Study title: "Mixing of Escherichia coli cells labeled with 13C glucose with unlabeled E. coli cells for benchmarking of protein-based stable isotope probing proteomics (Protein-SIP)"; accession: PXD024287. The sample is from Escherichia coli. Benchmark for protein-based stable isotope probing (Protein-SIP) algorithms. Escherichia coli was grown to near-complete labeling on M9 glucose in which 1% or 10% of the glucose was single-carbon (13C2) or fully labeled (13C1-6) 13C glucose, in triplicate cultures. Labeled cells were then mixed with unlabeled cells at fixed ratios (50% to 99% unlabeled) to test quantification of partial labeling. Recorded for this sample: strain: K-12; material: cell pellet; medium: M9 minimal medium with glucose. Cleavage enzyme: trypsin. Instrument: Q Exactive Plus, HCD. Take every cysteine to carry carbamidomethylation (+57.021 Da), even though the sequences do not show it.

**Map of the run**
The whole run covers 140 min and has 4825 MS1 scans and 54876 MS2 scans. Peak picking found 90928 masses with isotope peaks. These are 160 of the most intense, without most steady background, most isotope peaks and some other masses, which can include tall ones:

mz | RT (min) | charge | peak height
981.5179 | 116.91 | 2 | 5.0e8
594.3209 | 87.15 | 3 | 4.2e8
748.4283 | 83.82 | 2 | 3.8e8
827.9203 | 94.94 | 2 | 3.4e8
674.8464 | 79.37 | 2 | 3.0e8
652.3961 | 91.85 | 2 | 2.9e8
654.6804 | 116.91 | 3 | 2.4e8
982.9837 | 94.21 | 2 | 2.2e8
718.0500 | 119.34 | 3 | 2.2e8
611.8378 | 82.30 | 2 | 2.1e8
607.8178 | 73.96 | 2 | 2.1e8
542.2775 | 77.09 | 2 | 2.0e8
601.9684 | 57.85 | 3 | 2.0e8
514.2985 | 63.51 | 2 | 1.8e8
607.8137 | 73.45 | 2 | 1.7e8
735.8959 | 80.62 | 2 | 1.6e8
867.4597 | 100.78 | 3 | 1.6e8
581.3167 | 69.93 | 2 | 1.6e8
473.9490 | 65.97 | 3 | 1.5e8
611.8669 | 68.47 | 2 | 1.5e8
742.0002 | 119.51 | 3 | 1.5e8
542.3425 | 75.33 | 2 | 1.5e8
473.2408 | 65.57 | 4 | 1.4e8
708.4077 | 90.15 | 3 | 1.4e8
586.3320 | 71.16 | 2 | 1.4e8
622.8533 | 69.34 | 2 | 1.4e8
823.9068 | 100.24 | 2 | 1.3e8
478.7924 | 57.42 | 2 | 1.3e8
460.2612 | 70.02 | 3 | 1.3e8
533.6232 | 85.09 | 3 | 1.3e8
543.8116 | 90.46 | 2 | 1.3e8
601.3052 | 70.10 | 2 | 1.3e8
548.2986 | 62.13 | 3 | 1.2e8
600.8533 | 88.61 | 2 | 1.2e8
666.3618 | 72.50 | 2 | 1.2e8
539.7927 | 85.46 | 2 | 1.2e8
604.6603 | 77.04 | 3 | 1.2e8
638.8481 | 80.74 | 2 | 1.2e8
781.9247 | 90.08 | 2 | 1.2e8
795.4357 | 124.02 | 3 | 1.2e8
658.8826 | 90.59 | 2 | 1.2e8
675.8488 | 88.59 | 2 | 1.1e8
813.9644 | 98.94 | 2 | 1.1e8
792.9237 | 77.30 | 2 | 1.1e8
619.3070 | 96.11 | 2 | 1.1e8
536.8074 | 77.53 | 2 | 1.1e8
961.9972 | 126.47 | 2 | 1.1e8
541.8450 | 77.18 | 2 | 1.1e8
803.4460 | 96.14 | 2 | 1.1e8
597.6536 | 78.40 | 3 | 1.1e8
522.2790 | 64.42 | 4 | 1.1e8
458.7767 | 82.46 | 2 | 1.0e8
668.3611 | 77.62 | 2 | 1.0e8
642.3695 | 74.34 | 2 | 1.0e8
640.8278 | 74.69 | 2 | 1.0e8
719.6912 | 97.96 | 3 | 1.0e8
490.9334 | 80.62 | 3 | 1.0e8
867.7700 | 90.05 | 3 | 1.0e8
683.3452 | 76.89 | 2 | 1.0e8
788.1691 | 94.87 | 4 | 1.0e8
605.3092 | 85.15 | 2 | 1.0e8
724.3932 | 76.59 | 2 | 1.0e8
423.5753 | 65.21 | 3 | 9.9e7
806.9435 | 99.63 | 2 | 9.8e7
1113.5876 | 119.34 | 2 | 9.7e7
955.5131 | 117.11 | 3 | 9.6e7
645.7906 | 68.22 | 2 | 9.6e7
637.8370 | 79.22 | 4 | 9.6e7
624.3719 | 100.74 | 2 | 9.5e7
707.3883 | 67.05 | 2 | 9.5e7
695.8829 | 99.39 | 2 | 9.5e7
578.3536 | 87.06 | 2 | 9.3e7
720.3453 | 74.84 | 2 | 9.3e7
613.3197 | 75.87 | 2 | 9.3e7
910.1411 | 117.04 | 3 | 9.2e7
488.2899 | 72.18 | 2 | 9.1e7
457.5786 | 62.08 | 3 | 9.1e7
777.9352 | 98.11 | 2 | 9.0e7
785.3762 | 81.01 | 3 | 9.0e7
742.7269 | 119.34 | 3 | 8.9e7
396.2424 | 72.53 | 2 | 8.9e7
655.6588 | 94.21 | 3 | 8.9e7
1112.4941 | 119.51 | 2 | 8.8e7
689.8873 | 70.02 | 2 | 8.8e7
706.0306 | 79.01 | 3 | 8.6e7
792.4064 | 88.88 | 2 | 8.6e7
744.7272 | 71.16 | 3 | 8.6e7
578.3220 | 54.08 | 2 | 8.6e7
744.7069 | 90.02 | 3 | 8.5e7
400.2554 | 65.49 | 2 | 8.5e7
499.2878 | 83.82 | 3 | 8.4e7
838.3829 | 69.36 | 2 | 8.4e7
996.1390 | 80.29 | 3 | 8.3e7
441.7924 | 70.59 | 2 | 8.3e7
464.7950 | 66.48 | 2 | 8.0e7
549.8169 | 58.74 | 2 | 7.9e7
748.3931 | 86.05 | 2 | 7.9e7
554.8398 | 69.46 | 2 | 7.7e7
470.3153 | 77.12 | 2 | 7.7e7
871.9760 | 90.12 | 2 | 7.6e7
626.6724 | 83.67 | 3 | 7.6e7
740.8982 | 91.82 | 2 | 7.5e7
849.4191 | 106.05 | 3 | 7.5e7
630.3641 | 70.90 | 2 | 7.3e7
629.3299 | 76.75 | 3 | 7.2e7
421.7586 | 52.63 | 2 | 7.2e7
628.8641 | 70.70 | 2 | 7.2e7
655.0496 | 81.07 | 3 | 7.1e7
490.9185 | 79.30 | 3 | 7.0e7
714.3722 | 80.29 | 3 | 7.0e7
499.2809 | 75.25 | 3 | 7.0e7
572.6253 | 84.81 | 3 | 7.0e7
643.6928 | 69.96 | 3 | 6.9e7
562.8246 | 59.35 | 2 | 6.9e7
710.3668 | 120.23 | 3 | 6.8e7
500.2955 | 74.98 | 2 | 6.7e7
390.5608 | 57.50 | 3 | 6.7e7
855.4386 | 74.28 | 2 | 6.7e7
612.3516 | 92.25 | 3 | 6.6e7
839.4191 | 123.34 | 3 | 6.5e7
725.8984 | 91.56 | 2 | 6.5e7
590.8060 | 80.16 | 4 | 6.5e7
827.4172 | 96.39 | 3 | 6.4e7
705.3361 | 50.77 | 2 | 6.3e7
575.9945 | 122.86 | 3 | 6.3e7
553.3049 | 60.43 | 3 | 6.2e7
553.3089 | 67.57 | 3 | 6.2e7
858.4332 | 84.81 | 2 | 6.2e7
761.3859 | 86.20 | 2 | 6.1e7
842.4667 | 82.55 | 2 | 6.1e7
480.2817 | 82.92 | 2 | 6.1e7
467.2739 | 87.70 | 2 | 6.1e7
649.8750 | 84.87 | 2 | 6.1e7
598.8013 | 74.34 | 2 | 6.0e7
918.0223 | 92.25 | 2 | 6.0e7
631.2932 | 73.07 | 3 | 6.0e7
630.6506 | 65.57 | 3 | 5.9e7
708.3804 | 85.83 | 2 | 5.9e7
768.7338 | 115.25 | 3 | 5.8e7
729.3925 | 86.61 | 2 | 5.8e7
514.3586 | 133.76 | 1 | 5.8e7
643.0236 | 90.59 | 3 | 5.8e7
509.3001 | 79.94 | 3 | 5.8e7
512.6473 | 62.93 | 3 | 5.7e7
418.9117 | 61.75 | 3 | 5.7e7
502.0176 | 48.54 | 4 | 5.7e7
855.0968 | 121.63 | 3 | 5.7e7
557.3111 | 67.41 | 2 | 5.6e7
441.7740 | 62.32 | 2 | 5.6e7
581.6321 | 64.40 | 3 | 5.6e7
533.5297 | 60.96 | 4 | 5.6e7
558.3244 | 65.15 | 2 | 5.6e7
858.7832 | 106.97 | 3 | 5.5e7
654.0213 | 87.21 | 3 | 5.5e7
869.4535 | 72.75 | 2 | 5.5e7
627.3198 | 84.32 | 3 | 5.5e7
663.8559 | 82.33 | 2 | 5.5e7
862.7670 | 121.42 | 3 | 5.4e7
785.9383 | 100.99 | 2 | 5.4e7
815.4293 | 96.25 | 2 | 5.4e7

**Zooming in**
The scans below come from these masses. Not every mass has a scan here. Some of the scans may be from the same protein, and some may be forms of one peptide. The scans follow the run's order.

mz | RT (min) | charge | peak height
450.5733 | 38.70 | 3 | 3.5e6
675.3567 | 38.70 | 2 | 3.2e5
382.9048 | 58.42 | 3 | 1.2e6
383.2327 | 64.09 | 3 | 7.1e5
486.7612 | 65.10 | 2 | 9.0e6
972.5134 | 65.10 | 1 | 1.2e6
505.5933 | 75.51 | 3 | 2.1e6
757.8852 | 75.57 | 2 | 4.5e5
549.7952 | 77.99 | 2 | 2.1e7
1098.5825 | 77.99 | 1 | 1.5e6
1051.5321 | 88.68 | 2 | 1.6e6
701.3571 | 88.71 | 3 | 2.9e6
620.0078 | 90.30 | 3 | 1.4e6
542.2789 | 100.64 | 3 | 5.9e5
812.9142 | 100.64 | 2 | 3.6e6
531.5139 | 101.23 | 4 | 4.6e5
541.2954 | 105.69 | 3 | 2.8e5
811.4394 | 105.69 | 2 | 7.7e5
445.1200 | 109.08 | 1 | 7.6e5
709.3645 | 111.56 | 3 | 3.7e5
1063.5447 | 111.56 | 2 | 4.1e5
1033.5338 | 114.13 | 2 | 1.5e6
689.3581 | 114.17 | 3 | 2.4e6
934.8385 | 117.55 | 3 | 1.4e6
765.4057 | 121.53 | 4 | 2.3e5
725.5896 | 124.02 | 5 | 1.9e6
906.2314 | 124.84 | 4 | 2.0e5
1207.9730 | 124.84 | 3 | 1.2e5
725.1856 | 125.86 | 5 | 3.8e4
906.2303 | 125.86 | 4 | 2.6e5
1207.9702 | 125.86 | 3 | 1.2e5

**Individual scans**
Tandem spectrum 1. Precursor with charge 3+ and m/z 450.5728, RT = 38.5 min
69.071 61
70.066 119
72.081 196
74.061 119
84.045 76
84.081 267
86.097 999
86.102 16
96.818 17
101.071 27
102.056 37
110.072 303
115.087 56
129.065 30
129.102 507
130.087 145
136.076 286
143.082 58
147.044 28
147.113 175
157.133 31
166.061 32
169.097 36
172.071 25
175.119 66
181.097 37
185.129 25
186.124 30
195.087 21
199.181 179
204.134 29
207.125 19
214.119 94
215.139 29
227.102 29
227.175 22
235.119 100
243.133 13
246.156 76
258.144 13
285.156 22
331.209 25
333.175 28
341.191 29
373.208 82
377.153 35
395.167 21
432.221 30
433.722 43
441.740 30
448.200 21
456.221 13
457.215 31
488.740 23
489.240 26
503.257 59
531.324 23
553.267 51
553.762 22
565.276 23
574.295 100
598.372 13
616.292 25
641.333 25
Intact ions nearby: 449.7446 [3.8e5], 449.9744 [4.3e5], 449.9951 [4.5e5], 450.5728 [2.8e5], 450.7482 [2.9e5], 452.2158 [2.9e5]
Potential peptides:
- IIEQHINEPEK	fairly confident, 95%
From: Tryptophan synthase alpha chain (trpA, P0A877)
Explained peaks: 147.113 y1, 74.061 y1 2+, 373.208 y3, 616.292 y5, 433.722 y7 2+, 227.175 b2, 129.102 y1-H2O, 130.087 y1-NH3, 258.144 y2-H2O, 489.240 y8-NH3 2+, 553.267 y9-H2O 2+, 553.762 y9-NH3 2+, 199.181 a2, 215.139 internal IE-CO, 227.102 internal EP, 243.133 internal IE, 395.167 internal EQH, 70.066 immonium P, 84.045 immonium E-H2O, 84.081 immonium K-NH3, 86.097 immonium L/I, 101.071 immonium Q, 102.056 immonium E, 110.072 immonium H
Probably co-isolated: AAALAAADAR, 2+, precursor 450.75. Ions: 143.082 b2, 175.119 y1, 214.119 b3, 246.156 y2, 432.221 y4, 503.257 y5, 574.295 y6

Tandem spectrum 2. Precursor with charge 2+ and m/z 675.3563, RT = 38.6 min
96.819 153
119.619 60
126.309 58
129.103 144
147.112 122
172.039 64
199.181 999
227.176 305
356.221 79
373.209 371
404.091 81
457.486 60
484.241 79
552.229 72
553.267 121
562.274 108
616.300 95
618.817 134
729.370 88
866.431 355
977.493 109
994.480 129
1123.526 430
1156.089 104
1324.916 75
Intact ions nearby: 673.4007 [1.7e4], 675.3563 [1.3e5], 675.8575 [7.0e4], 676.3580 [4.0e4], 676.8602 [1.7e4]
Same neutral mass as scan 1, at another charge and at about the same time. Recurring here: scan 1's b2, y1, y3 and y5.
Potential peptides:
- IIEQHINEPEK	confident, 99%
From: Tryptophan synthase alpha chain (trpA, P0A877)
Explained peaks: 147.112 y1, 373.209 y3, 616.300 y5, 729.370 y6, 866.431 y7, 994.480 y8, 1123.526 y9, 562.274 y9 2+, 618.817 y10 2+, 227.176 b2, 356.221 b3, 977.493 b8, 129.103 y1-H2O, 484.241 y4-H2O, 553.267 y9-H2O 2+, 199.181 a2

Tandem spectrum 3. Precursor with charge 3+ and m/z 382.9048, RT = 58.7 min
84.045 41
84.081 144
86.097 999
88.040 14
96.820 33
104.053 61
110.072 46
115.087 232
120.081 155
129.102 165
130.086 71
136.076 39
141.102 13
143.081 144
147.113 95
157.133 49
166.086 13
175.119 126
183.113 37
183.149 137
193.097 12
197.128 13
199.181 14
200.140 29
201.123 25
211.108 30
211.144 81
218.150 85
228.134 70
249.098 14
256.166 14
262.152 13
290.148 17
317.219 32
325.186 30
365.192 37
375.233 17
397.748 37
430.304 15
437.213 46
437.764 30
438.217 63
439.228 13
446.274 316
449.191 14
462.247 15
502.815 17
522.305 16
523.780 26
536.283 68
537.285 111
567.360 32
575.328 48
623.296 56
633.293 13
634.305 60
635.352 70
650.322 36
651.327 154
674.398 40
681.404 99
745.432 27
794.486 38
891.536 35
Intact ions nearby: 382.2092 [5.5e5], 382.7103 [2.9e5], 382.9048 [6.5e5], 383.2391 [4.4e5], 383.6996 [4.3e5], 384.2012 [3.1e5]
Potential peptides:
- AALPLNHLVAK	confident, 99%
From: Tryptophan synthase alpha chain (trpA, P0A877)
Explained peaks: 147.113 y1, 218.150 y2, 317.219 y3, 430.304 y4, 567.360 y5, 681.404 y6, 794.486 y7, 397.748 y7 2+, 891.536 y8, 446.274 y8 2+, 502.815 y9 2+, 143.081 b2, 256.166 b3, 129.102 y1-H2O, 130.086 y1-NH3, 200.140 y2-H2O, 201.123 y2-NH3, 437.764 y8-NH3 2+, 115.087 a2, 183.149 internal LP-CO, 211.144 internal LP, 228.134 internal LN, 325.186 internal PLN, 365.192 internal LNH, 462.247 internal PLNH, 575.328 internal PLNHL, 674.398 internal PLNHLV, 84.081 immonium K-NH3, 86.097 immonium L/I, 110.072 immonium H

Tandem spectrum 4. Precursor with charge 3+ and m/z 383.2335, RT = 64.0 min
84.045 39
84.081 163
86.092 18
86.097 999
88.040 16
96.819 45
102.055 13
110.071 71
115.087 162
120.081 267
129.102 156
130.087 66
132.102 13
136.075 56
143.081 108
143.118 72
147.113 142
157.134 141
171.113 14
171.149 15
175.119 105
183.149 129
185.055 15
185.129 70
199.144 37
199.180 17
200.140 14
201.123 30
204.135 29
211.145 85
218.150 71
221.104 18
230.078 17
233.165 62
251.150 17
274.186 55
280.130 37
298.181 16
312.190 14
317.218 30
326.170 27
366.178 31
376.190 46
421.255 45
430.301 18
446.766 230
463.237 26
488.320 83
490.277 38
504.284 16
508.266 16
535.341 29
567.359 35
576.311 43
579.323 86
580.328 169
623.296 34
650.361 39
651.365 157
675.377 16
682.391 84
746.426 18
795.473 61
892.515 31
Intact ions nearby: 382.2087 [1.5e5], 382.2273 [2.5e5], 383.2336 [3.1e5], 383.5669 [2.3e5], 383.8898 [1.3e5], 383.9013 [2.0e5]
Compared with scan 3, this peptide measures about 0.99 Da heavier. Recurring here: scan 3's b2, y1, y2, y3, y4 and y5. Shifted by that mass, divided by the ion's charge: scan 3's y6 to 682.391, y7 to 795.473, y8 to 892.515, y8 2+ to 446.766.
Potential peptides:
- AALPLN(+0.98)HLVAK	confident, 99%
From: Tryptophan synthase alpha chain (trpA, P0A877)
Explained peaks: 147.113 y1, 218.150 y2, 317.218 y3, 430.301 y4, 567.359 y5, 682.391 y6, 795.473 y7, 892.515 y8, 446.766 y8 2+, 298.181 y8 3+, 143.081 b2, 129.102 y1-H2O, 130.087 y1-NH3, 200.140 y2-H2O, 201.123 y2-NH3, 115.087 a2, 143.118 internal VA-CO, 157.134 internal AL-CO, 171.113 internal VA, 183.149 internal LP-CO, 185.129 internal AL, 211.145 internal LP, 251.150 internal HL, 326.170 internal PLN(+0.98), 366.178 internal LN(+0.98)H, 421.255 internal HLVA, 576.311 internal PLN(+0.98)HL, 84.081 immonium K-NH3, 86.097 immonium L/I, 110.071 immonium H

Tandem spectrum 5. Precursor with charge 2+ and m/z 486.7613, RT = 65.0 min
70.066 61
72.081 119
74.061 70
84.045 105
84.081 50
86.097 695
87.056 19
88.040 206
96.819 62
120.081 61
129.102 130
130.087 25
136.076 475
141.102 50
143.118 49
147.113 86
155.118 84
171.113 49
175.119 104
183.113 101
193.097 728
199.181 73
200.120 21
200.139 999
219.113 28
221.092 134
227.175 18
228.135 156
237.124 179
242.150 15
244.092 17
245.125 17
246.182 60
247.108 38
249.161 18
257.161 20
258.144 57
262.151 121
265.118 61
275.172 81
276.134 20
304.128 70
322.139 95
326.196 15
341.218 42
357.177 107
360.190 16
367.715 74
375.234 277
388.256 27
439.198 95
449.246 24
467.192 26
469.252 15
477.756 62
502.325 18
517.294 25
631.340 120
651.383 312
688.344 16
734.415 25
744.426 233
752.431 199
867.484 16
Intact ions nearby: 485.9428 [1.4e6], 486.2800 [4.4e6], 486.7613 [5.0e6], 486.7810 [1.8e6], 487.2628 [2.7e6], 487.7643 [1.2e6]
Potential peptides:
- GYTYLLSR	confident, 99%
From: Tryptophan synthase alpha chain (trpA, P0A877)
Explained peaks: 175.119 y1, 262.151 y2, 375.234 y3, 651.383 y5, 326.196 y5 2+, 752.431 y6, 221.092 b2, 322.139 b3, 245.125 y2-NH3, 734.415 y6-H2O, 367.715 y6-H2O 2+, 449.246 y7-H2O 2+, 304.128 b3-H2O, 467.192 b4-H2O, 193.097 a2, 477.756 prec-H2O 2+, 199.181 internal LL-CO, 227.175 internal LL, 237.124 internal YT-CO, 247.108 internal YT-H2O, 265.118 internal YT, 74.061 immonium T, 86.097 immonium L/I, 136.076 immonium Y
Probably co-isolated: NILNELQK, 2+, precursor 486.28. Ions: 147.113 y1, 228.135 b2, 275.172 y2, 341.218 b3, 388.256 y3, 631.340 y5, 744.426 y6

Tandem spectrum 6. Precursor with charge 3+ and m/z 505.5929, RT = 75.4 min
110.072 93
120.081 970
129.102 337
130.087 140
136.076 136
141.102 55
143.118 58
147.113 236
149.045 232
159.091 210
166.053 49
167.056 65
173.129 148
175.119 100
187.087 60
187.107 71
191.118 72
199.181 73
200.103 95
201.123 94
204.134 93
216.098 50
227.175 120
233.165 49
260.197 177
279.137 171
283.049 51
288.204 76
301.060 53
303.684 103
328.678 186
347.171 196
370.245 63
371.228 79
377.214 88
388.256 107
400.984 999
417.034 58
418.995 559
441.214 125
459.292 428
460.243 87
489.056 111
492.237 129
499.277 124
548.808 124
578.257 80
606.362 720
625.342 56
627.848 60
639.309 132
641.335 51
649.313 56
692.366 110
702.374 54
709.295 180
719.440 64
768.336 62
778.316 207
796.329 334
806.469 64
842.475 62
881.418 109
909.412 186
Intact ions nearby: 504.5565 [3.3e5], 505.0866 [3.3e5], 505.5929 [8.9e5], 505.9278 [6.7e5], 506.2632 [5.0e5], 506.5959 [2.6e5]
Potential peptides:
- MERYESLFAQLK	confident, 99%
From: Tryptophan synthase alpha chain (trpA, P0A877)
Explained peaks: 147.113 y1, 260.197 y2, 388.256 y3, 459.292 y4, 606.362 y5, 303.684 y5 2+, 719.440 y6, 806.469 y7, 627.848 y10 2+, 692.366 y11 2+, 709.295 b5, 796.329 b6, 909.412 b7, 129.102 y1-H2O, 130.087 y1-NH3, 370.245 y3-H2O, 371.228 y3-NH3, 778.316 b6-H2O, 768.336 a6, 881.418 a7, 173.129 internal SL-CO, 200.103 internal AQ, 201.123 internal SL, 347.171 internal FAQ, 578.257 internal ERYE, 120.081 immonium F, 136.076 immonium Y

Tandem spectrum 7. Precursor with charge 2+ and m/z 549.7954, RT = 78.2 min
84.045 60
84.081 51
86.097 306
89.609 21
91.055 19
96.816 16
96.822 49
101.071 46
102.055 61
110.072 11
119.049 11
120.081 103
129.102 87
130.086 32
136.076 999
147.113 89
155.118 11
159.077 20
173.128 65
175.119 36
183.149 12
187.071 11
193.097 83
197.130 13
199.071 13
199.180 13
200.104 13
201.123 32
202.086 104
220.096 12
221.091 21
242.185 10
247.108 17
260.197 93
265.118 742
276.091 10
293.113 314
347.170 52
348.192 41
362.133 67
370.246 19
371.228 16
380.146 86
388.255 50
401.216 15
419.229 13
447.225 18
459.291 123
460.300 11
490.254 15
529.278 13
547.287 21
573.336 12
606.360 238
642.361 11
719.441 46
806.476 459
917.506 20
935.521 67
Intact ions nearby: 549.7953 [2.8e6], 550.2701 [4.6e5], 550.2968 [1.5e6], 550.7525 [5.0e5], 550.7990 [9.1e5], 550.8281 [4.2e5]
Compared with scan 6, the neutral mass is about 416.18 Da lighter. Recurring here: scan 6's y1, y2, y3, y4, y5, y6 and y7. Moved by the same mass: scan 6's b5 to 293.113 (b2 here), b6 to 380.146 (b3 here).
Potential peptides:
- YESLFAQLK	confident, 99%
From: Tryptophan synthase alpha chain (trpA, P0A877)
Explained peaks: 147.113 y1, 260.197 y2, 388.255 y3, 459.291 y4, 606.360 y5, 719.441 y6, 806.476 y7, 935.521 y8, 293.113 b2, 380.146 b3, 129.102 y1-H2O, 130.086 y1-NH3, 242.185 y2-H2O, 370.246 y3-H2O, 371.228 y3-NH3, 917.506 y8-H2O, 362.133 b3-H2O, 265.118 a2, 173.128 internal SL-CO, 200.104 internal AQ, 201.123 internal SL, 347.170 internal FAQ, 348.192 internal SLF, 419.229 internal SLFA, 84.045 immonium E-H2O, 84.081 immonium K-NH3, 86.097 immonium L/I, 101.071 immonium Q, 102.055 immonium E, 120.081 immonium F, 136.076 immonium Y

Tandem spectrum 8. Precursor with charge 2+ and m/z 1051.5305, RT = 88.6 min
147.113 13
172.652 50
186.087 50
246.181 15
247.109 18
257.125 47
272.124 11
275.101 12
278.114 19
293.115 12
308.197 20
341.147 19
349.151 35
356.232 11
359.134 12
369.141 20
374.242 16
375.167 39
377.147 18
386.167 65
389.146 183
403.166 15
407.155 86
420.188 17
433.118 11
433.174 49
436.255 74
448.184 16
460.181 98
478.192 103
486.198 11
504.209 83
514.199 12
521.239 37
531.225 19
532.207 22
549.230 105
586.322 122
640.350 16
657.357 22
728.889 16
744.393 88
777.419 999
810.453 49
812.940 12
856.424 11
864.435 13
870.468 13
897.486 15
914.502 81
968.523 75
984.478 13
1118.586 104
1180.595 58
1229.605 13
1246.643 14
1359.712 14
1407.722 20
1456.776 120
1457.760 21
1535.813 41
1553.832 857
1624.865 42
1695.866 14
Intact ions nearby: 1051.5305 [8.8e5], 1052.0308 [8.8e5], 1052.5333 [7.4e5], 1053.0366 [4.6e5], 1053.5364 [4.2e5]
Potential peptides:
- EYNAAPPLQGFGISAPDQVK	confident, 99%
From: Tryptophan synthase alpha chain (trpA, P0A877)
Explained peaks: 147.113 y1, 246.181 y2, 374.242 y3, 586.322 y5, 657.357 y6, 744.393 y7, 914.502 y9, 1118.586 y11, 1246.643 y12, 1359.712 y13, 1456.776 y14, 728.889 y14 2+, 1553.832 y15, 777.419 y15 2+, 1624.865 y16, 812.940 y16 2+, 293.115 b2, 407.155 b3, 478.192 b4, 549.230 b5, 856.424 b8, 984.478 b9, 356.232 y3-H2O, 1229.605 y12-NH3, 1535.813 y15-H2O, 275.101 b2-H2O, 389.146 b3-H2O, 460.181 b4-H2O, 531.225 b5-H2O, 532.207 b5-NH3, 521.239 a5, 186.087 internal NA, 257.125 internal NAA, 278.114 internal YN, 308.197 internal PPL, 341.147 internal PDQ, 349.151 internal YNA, 420.188 internal YNAA, 436.255 internal PPLQ, 640.350 internal PPLQGF

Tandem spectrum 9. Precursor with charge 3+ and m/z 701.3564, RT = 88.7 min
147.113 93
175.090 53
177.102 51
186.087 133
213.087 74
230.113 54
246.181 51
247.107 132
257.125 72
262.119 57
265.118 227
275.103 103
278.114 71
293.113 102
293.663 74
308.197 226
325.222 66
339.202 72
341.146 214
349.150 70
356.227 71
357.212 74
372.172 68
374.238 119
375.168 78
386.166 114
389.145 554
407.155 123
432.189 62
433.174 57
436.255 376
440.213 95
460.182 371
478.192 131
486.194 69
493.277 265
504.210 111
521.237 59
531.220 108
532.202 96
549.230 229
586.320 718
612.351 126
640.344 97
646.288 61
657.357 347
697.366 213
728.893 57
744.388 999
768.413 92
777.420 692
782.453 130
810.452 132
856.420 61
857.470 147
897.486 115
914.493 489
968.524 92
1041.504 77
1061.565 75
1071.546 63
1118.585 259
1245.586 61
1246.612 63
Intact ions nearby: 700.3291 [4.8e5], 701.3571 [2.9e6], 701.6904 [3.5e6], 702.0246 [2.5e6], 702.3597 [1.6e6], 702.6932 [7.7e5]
The same neutral mass as scan 8, at another charge and at about the same time. Shared peaks include that scan's y3, y5, y6, y7, y9, y11, y14 2+ and y15 2+.
Potential peptides:
- EYNAAPPLQGFGISAPDQVK	confident, 99%
From: Tryptophan synthase alpha chain (trpA, P0A877)
Explained peaks: 147.113 y1, 246.181 y2, 374.238 y3, 586.320 y5, 293.663 y5 2+, 657.357 y6, 744.388 y7, 857.470 y8, 914.493 y9, 1061.565 y10, 1118.585 y11, 728.893 y14 2+, 777.420 y15 2+, 293.113 b2, 407.155 b3, 478.192 b4, 549.230 b5, 646.288 b6, 856.420 b8, 1041.504 b10, 1245.586 b12, 356.227 y3-H2O, 357.212 y3-NH3, 768.413 y15-H2O 2+, 275.103 b2-H2O, 389.145 b3-H2O, 460.182 b4-H2O, 531.220 b5-H2O, 532.202 b5-NH3, 265.118 a2, 521.237 a5, 186.087 internal NA, 213.087 internal PD, 257.125 internal NAA, 262.119 internal GFG, 278.114 internal YN, 308.197 internal PPL, 339.202 internal PLQ, 341.146 internal PDQ, 349.150 internal YNA, 436.255 internal PPLQ, 440.213 internal PDQV, 493.277 internal PPLQG, 640.344 internal PPLQGF

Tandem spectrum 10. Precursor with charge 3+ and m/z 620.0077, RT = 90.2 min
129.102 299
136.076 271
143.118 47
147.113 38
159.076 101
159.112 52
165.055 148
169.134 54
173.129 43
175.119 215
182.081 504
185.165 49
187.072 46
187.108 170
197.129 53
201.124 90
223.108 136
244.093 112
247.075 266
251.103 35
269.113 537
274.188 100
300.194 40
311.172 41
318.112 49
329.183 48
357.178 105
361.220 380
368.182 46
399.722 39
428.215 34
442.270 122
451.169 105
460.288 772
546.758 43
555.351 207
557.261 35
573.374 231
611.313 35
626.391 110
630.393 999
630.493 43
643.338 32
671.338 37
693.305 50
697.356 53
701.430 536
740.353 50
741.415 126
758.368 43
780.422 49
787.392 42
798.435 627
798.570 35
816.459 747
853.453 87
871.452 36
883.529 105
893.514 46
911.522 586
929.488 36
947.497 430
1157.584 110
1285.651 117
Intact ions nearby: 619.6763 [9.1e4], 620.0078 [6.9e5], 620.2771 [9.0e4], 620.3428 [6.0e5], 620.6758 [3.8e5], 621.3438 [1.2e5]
Potential peptides:
- KIEALADGIMDAGLVSVR	confident, 99%
From: Uncharacterized GST-like protein YibF (yibF, P0ACA1)
Explained peaks: 175.119 y1, 274.188 y2, 361.220 y3, 460.288 y4, 573.374 y5, 630.393 y6, 701.430 y7, 816.459 y8, 947.497 y9, 442.270 b4, 555.351 b5, 626.391 b6, 741.415 b7, 798.435 b8, 399.722 b8 2+, 911.522 b9, 1157.584 b11, 1285.651 b13, 929.488 y9-H2O, 780.422 b8-H2O, 893.514 b9-H2O, 883.529 a9, 159.076 internal AD-CO, 159.112 internal VS-CO, 187.072 internal AD, 187.108 internal VS, 244.093 internal ADG, 247.075 internal MD, 300.194 internal LVS, 318.112 internal MDA, 357.178 internal LADG

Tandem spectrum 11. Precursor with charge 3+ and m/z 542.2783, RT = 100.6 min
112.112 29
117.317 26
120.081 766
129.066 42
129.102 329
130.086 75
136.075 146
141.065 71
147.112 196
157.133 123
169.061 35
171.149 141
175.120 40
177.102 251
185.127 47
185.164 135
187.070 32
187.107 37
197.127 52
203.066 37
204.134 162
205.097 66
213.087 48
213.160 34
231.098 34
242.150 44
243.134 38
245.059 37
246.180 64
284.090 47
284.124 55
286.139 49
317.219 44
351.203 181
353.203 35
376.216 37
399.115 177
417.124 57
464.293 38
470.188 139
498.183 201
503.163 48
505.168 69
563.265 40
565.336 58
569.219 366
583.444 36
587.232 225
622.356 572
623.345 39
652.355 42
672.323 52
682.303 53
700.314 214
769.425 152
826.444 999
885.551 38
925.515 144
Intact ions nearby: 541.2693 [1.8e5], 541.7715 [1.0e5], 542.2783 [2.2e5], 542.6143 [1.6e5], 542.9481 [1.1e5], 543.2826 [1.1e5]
Potential peptides:
- EGDDVALVGFGTFAVK	confident, 99%
From: DNA-binding protein HU-beta (hupB, P0ACF6)
Explained peaks: 147.112 y1, 246.180 y2, 317.219 y3, 464.293 y4, 565.336 y5, 622.356 y6, 769.425 y7, 826.444 y8, 925.515 y9, 187.070 b2, 417.124 b4, 587.232 b6, 700.314 b7, 129.102 y1-H2O, 130.086 y1-NH3, 376.216 y7-H2O 2+, 169.061 b2-H2O, 284.090 b3-H2O, 399.115 b4-H2O, 498.183 b5-H2O, 569.219 b6-H2O, 682.303 b7-H2O, 672.323 a7, 157.133 internal AL-CO, 177.102 internal GF-CO, 185.127 internal AL, 185.164 internal LV-CO, 205.097 internal GF, 213.160 internal LV, 286.139 internal DVA, 120.081 immonium F

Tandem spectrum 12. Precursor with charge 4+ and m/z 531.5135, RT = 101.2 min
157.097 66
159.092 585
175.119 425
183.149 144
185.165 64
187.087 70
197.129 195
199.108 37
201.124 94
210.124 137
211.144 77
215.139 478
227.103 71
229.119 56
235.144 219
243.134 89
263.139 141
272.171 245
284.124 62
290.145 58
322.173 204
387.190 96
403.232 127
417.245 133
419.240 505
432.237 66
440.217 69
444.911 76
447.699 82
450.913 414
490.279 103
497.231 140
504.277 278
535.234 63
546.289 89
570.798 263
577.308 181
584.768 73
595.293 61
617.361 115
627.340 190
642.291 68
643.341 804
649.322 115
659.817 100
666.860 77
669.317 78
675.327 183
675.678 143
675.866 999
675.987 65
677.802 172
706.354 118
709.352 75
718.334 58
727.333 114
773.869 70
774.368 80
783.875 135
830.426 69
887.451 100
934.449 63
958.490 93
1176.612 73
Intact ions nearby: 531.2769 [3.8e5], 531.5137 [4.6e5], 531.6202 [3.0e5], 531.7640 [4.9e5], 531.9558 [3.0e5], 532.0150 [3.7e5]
Potential peptides: no reliable match

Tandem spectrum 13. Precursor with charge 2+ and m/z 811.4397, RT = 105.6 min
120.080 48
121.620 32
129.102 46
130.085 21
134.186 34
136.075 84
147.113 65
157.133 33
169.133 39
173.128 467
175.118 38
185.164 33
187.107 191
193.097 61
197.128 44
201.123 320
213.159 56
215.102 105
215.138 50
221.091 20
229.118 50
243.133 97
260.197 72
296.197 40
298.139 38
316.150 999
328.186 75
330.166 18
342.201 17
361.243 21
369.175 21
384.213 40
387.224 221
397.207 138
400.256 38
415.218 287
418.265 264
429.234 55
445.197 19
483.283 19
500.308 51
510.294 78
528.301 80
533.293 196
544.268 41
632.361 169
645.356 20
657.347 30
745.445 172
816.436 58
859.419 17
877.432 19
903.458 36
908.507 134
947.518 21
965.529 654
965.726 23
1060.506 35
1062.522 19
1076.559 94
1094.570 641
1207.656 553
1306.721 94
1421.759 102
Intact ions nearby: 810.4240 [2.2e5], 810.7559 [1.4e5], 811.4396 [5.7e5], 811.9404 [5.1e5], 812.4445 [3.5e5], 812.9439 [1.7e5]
Potential peptides:
- SLDVLEGYLVDGTLK	confident, 99%
From: Uncharacterized GST-like protein YibF (yibF, P0ACA1)
Explained peaks: 147.113 y1, 260.197 y2, 361.243 y3, 418.265 y4, 533.293 y5, 632.361 y6, 745.445 y7, 908.507 y8, 965.529 y9, 1094.570 y10, 1207.656 y11, 1306.721 y12, 1421.759 y13, 201.123 b2, 316.150 b3, 415.218 b4, 528.301 b5, 657.347 b6, 877.432 b8, 129.102 y1-H2O, 130.085 y1-NH3, 400.256 y4-H2O, 947.518 y9-H2O, 1076.559 y10-H2O, 645.356 y12-NH3 2+, 298.139 b3-H2O, 397.207 b4-H2O, 510.294 b5-H2O, 859.419 b8-H2O, 173.128 a2, 387.224 a4, 500.308 a5, 185.164 internal VL-CO, 187.107 internal DV-CO, 193.097 internal GY-CO, 197.128 internal TL-H2O, 213.159 internal VL, 215.102 internal DV, 215.138 internal TL, 221.091 internal GY, 229.118 internal LD, 243.133 internal LE, 328.186 internal LDV, 342.201 internal VLE, 136.075 immonium Y

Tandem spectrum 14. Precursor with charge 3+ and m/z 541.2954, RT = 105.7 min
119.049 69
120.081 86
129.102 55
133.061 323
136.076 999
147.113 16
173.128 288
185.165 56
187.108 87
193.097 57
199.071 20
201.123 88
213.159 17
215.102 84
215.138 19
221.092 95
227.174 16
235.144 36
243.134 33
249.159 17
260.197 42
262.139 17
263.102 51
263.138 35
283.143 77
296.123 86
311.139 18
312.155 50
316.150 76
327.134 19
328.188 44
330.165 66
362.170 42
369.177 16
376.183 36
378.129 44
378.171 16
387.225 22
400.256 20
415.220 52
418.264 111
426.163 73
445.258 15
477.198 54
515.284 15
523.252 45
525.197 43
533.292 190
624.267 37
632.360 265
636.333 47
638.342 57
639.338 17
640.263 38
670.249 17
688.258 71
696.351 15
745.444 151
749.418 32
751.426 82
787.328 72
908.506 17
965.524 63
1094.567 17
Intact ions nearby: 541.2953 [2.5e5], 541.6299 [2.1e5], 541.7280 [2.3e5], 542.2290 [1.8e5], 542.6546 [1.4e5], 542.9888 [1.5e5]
The same neutral mass as scan 13, in a different charge state and at about the same time. Recurring here: scan 13's y2, y4, y5, y6, y7, y8, y9 and y10.
Potential peptides:
- SLDVLEGYLVDGTLK	confident, 99%
From: Uncharacterized GST-like protein YibF (yibF, P0ACA1)
Explained peaks: 147.113 y1, 260.197 y2, 418.264 y4, 533.292 y5, 632.360 y6, 745.444 y7, 908.506 y8, 965.524 y9, 1094.567 y10, 201.123 b2, 316.150 b3, 415.220 b4, 129.102 y1-H2O, 400.256 y4-H2O, 515.284 y5-H2O, 639.338 b6-H2O, 696.351 b7-H2O, 173.128 a2, 387.225 a4, 185.165 internal VL-CO, 187.108 internal DV-CO, 193.097 internal GY-CO, 213.159 internal VL, 215.102 internal DV, 215.138 internal TL, 221.092 internal GY, 243.134 internal LE, 328.188 internal LDV, 136.076 immonium Y
Probably co-isolated: YFDFDVYGG, 2+, precursor 541.73. Ions: 133.061 y2, 296.123 y3, 311.139 b2, 426.163 b3, 688.258 b5, 787.328 b6

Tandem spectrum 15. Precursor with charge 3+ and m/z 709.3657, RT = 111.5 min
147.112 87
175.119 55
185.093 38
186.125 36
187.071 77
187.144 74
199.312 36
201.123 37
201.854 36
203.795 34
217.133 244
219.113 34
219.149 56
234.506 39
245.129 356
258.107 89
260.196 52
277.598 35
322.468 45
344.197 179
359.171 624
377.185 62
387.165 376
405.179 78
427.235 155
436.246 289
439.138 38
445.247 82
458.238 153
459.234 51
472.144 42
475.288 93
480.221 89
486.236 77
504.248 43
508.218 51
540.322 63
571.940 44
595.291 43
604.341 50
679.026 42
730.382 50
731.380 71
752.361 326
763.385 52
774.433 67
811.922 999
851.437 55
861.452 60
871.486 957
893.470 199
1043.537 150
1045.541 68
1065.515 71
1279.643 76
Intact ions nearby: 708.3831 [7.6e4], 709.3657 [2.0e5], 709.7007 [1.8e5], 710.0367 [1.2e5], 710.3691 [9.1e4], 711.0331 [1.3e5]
Potential peptides:
- EGAFVPFVTLGDPGIEQSLK plus a sodium ion in place of a proton (+21.982 Da), site not determined	fairly confident, 90%
From: Tryptophan synthase alpha chain (trpA, P0A877)
Explained peaks: 147.112 y1, 260.196 y2, 475.288 y4, 774.433 y7, 871.486 y8, 436.246 y8 2+, 1065.515 y10, 1279.643 y12, 811.922 y15 2+, 861.452 y16 2+, 187.071 b2, 258.107 b3, 405.179 b4, 504.248 b5, 427.235 y8-H2O 2+, 387.165 b4-H2O, 486.236 b5-H2O, 201.123 internal VT, 217.133 internal PF-CO, 219.113 internal AF, 245.129 internal PF, 344.197 internal FVP, 445.247 internal PFVT

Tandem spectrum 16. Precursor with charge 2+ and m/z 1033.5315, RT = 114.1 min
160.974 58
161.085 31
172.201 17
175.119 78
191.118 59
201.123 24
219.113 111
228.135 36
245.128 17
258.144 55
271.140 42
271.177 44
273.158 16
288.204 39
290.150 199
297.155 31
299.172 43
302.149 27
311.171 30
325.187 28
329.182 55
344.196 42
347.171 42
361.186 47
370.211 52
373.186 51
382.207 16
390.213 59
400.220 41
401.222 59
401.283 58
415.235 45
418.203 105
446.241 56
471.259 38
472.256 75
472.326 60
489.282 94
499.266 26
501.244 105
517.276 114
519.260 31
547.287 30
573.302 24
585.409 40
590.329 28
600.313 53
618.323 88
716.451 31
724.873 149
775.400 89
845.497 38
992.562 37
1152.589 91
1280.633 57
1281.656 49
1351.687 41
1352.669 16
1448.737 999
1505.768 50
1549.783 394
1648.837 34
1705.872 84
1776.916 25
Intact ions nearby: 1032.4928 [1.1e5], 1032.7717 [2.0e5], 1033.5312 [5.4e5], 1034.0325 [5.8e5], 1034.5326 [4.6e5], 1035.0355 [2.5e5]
Potential peptides:
- AFAAGVTPAQCFEMLALIR	confident, 99%
From: Tryptophan synthase alpha chain (trpA, P0A877)
Explained peaks: 175.119 y1, 288.204 y2, 401.283 y3, 472.326 y4, 585.409 y5, 716.451 y6, 845.497 y7, 992.562 y8, 1152.589 y9, 1280.633 y10, 1351.687 y11, 1448.737 y12, 724.873 y12 2+, 1549.783 y13, 775.400 y13 2+, 1648.837 y14, 1705.872 y15, 1776.916 y16, 219.113 b2, 290.150 b3, 361.186 b4, 418.203 b5, 517.276 b6, 618.323 b7, 271.177 y2-NH3, 499.266 b6-H2O, 600.313 b7-H2O, 191.118 a2, 390.213 a5, 489.282 a6, 590.329 a7, 201.123 internal VT, 228.135 internal AGV, 258.144 internal GVT, 297.155 internal PAQ, 299.172 internal AAGV, 329.182 internal AGVT, 347.171 internal FAAG

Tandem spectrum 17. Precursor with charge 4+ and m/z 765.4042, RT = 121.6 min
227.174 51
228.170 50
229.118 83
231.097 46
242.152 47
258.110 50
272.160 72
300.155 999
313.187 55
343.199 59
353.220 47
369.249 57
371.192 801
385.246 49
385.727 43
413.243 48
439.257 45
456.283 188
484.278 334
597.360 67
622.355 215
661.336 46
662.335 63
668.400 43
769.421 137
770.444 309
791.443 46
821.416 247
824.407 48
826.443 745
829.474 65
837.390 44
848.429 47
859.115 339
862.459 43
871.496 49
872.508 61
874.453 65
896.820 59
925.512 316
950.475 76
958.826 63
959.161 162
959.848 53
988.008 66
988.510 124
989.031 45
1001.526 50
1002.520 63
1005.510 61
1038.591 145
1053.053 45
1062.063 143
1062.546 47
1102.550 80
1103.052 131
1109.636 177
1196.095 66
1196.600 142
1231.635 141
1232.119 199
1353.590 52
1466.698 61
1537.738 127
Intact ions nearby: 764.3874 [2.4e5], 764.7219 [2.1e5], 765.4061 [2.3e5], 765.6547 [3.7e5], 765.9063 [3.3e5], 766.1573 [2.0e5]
Potential peptides:
- ALDAIIASVTESLKEGDDVALVGFGTFAVK, carrying a sodium ion in place of a proton (+21.982 Da) at an undetermined site	tentative, 40%
From: DNA-binding protein HU-beta (hupB, P0ACF6), if the peptide is right
Explained peaks: 622.355 y6, 769.421 y7, 826.443 y8, 925.512 y9, 1038.591 y10, 1109.636 y11, 988.008 y19 2+, 1103.052 y21 2+, 1196.095 y23 2+, 1231.635 y24 2+, 821.416 y24 3+, 859.115 y25 3+, 958.826 y28 3+, 300.155 b3, 371.192 b4, 484.278 b5, 597.360 b6, 668.400 b7, 228.170 y2-H2O, 272.160 a3, 343.199 a4, 456.283 a5, 227.174 internal II, 229.118 internal LD, 231.097 internal TE, 369.249 internal AIIA, 385.246 internal IIAS, 959.161 y28 3+ isotope, 988.510 y19 2+ isotope, 1196.600 y23 2+ isotope

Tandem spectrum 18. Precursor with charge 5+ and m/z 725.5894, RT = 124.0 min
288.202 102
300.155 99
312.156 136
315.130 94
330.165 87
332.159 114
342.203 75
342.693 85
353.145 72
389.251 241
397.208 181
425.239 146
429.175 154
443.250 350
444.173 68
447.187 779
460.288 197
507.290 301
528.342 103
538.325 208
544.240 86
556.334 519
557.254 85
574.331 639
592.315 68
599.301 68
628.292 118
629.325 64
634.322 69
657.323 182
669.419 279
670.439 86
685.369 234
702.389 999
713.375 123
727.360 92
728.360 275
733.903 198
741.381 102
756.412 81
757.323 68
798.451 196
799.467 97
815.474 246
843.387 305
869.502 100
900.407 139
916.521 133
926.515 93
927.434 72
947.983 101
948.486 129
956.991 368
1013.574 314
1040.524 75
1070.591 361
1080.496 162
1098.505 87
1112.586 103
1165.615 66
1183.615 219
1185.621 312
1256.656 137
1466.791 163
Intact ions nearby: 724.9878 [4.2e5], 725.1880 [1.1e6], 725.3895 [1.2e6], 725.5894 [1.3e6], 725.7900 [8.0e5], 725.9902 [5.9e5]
Potential peptides:
- IIDTLIEAGADALELGIPFSDPLADGPTIQNATLR with an M+3 precursor	confident, 99%
From: Tryptophan synthase alpha chain (trpA, P0A877)
Explained peaks: 288.202 y2, 389.251 y3, 460.288 y4, 574.331 y5, 702.389 y6, 815.474 y7, 916.521 y8, 1013.574 y9, 507.290 y9 2+, 1070.591 y10, 1185.621 y11, 1256.656 y12, 685.369 y13 2+, 1466.791 y14, 733.903 y14 2+, 956.991 y18 2+, 342.203 b3, 443.250 b4, 556.334 b5, 669.419 b6, 798.451 b7, 869.502 b8, 926.515 b9, 1112.586 b11, 1183.615 b12, 342.693 y6-H2O 2+, 947.983 y18-H2O 2+, 948.486 y18-NH3 2+, 425.239 b4-H2O, 538.325 b5-H2O, 1165.615 b12-H2O, 528.342 a5, 300.155 internal DAL, 312.156 internal IDT-H2O, 315.130 internal AGAD, 330.165 internal IDT, 332.159 internal PFS, 397.208 internal DPLA, 447.187 internal PFSD, 544.240 internal PFSDP, 657.323 internal PFSDPL

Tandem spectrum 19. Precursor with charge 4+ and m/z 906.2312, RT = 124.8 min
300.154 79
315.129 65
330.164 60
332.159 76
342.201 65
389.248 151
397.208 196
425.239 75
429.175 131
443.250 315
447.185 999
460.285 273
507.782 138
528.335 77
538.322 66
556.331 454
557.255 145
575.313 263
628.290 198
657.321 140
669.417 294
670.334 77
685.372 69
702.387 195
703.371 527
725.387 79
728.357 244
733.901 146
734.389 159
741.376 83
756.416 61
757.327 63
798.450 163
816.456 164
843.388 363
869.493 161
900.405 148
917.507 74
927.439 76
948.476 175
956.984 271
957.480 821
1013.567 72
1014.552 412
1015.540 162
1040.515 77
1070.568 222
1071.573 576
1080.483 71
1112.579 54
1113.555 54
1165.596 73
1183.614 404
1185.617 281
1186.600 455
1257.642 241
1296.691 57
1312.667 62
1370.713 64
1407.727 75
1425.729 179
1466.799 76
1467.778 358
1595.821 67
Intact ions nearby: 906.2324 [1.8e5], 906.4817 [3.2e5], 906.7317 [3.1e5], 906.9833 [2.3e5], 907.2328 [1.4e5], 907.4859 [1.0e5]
Potential peptides:
- IIDTLIEAGADALELGIPFSDPLADGPTIQN(+0.98)ATLR	confident, 99%
From: Tryptophan synthase alpha chain (trpA, P0A877)
Explained peaks: 389.248 y3, 460.285 y4, 575.313 y5, 703.371 y6, 816.456 y7, 917.507 y8, 1014.552 y9, 507.782 y9 2+, 1071.573 y10, 1186.600 y11, 1257.642 y12, 1370.713 y13, 1467.778 y14, 734.389 y14 2+, 957.480 y18 2+, 342.201 b3, 443.250 b4, 556.331 b5, 669.417 b6, 798.450 b7, 869.493 b8, 1112.579 b11, 1183.614 b12, 1296.691 b13, 1425.729 b14, 725.387 y14-H2O 2+, 948.476 y18-H2O 2+, 425.239 b4-H2O, 538.322 b5-H2O, 1165.596 b12-H2O, 1407.727 b14-H2O, 528.335 a5, 300.154 internal DAL, 315.129 internal QN(+0.98)A, 330.164 internal IDT, 332.159 internal PFS, 397.208 internal DPLA, 447.185 internal PFSD, 657.321 internal PFSDPL

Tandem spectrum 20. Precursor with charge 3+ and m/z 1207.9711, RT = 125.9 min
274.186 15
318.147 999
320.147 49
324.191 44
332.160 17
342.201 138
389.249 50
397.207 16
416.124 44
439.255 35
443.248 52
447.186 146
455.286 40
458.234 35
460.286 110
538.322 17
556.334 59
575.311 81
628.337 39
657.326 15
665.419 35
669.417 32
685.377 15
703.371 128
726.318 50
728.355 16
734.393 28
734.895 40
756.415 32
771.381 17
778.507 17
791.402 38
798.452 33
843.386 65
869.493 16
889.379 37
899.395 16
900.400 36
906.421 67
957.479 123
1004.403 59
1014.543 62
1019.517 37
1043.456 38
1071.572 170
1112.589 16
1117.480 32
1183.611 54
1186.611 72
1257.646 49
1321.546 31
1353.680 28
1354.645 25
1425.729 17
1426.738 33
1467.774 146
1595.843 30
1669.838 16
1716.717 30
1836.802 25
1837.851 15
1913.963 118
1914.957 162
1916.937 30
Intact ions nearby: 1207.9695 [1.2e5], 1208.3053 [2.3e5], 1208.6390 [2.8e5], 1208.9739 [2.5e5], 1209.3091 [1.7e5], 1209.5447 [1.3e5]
The same neutral mass as scan 19, at another charge. The peaks in common include scan 19's y6, y9, y10, y11, y12, y14, y14 2+ and y18 2+.
Potential peptides:
- IIDTLIEAGADALELGIPFSDPLADGPTIQN(+0.98)ATLR	confident, 99%
From: Tryptophan synthase alpha chain (trpA, P0A877)
Explained peaks: 389.249 y3, 460.286 y4, 575.311 y5, 703.371 y6, 1014.543 y9, 1071.572 y10, 1186.611 y11, 1257.646 y12, 1467.774 y14, 734.393 y14 2+, 1669.838 y16, 1913.963 y18, 957.479 y18 2+, 342.201 b3, 443.248 b4, 556.334 b5, 669.417 b6, 798.452 b7, 869.493 b8, 1112.589 b11, 1183.611 b12, 1425.729 b14, 1595.843 b16, 1353.680 y13-NH3, 324.191 b3-H2O, 538.322 b5-H2O, 332.160 internal PFS, 397.207 internal DPLA, 447.186 internal PFSD, 657.326 internal PFSDPL, 734.895 y14 2+ isotope, 1914.957 y18 isotope

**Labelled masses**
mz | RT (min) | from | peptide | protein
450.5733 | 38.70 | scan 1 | IIEQHINEPEK | trpA
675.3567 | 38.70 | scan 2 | IIEQHINEPEK | trpA
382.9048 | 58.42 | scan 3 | AALPLNHLVAK | trpA
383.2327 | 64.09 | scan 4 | AALPLN(+0.98)HLVAK | trpA
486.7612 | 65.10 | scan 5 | GYTYLLSR | trpA
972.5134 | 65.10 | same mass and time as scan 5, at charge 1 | GYTYLLSR | trpA
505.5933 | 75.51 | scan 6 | MERYESLFAQLK | trpA
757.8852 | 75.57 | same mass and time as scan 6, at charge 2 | MERYESLFAQLK | trpA
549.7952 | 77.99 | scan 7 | YESLFAQLK | trpA
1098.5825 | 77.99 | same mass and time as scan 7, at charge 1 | YESLFAQLK | trpA
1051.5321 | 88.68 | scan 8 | EYNAAPPLQGFGISAPDQVK | trpA
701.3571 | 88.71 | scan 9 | EYNAAPPLQGFGISAPDQVK | trpA
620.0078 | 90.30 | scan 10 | KIEALADGIMDAGLVSVR | yibF
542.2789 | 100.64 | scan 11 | EGDDVALVGFGTFAVK | hupB
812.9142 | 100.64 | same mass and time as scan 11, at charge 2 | EGDDVALVGFGTFAVK | hupB
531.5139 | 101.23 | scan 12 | unknown | -
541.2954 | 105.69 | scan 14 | SLDVLEGYLVDGTLK | yibF
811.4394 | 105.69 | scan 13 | SLDVLEGYLVDGTLK | yibF
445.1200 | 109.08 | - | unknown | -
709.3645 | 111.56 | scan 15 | EGAFVPFVTLGDPGIEQSLK, carrying a sodium ion in place of a proton (+21.982 Da) at an undetermined site | trpA
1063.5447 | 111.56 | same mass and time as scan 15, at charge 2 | EGAFVPFVTLGDPGIEQSLK with a sodium ion in place of a proton (+21.982 Da) (unlocalised) | trpA
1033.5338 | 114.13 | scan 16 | AFAAGVTPAQCFEMLALIR | trpA
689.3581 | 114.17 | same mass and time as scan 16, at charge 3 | AFAAGVTPAQCFEMLALIR | trpA
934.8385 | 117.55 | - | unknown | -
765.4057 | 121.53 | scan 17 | ALDAIIASVTESLKEGDDVALVGFGTFAVK + a sodium ion in place of a proton (+21.982 Da) (site open) (only a guess) | hupB, if the peptide is right
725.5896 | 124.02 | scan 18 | IIDTLIEAGADALELGIPFSDPLADGPTIQNATLR with an M+3 precursor | trpA
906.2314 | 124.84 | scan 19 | IIDTLIEAGADALELGIPFSDPLADGPTIQN(+0.98)ATLR | trpA
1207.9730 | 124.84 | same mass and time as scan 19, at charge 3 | IIDTLIEAGADALELGIPFSDPLADGPTIQN(+0.98)ATLR | trpA
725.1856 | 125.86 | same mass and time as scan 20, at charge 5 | IIDTLIEAGADALELGIPFSDPLADGPTIQN(+0.98)ATLR | trpA
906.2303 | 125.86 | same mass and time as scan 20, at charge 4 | IIDTLIEAGADALELGIPFSDPLADGPTIQN(+0.98)ATLR | trpA
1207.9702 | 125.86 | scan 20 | IIDTLIEAGADALELGIPFSDPLADGPTIQN(+0.98)ATLR | trpA

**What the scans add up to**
- Scans 1, 2, 3, 4, 5, 6, 7, 8, 9, 15, 16, 18, 19 and 20: 9 peptides of Tryptophan synthase alpha chain (trpA, P0A877). These scans cover residues 1-12, 16-89, 172-179, 189-199, 202-221 and 240-250 of its 268 residues.
- Scans 10, 13 and 14: 2 peptides of Uncharacterized GST-like protein YibF (yibF, P0ACA1). These scans cover residues 92-109 and 133-147 of its 202 residues.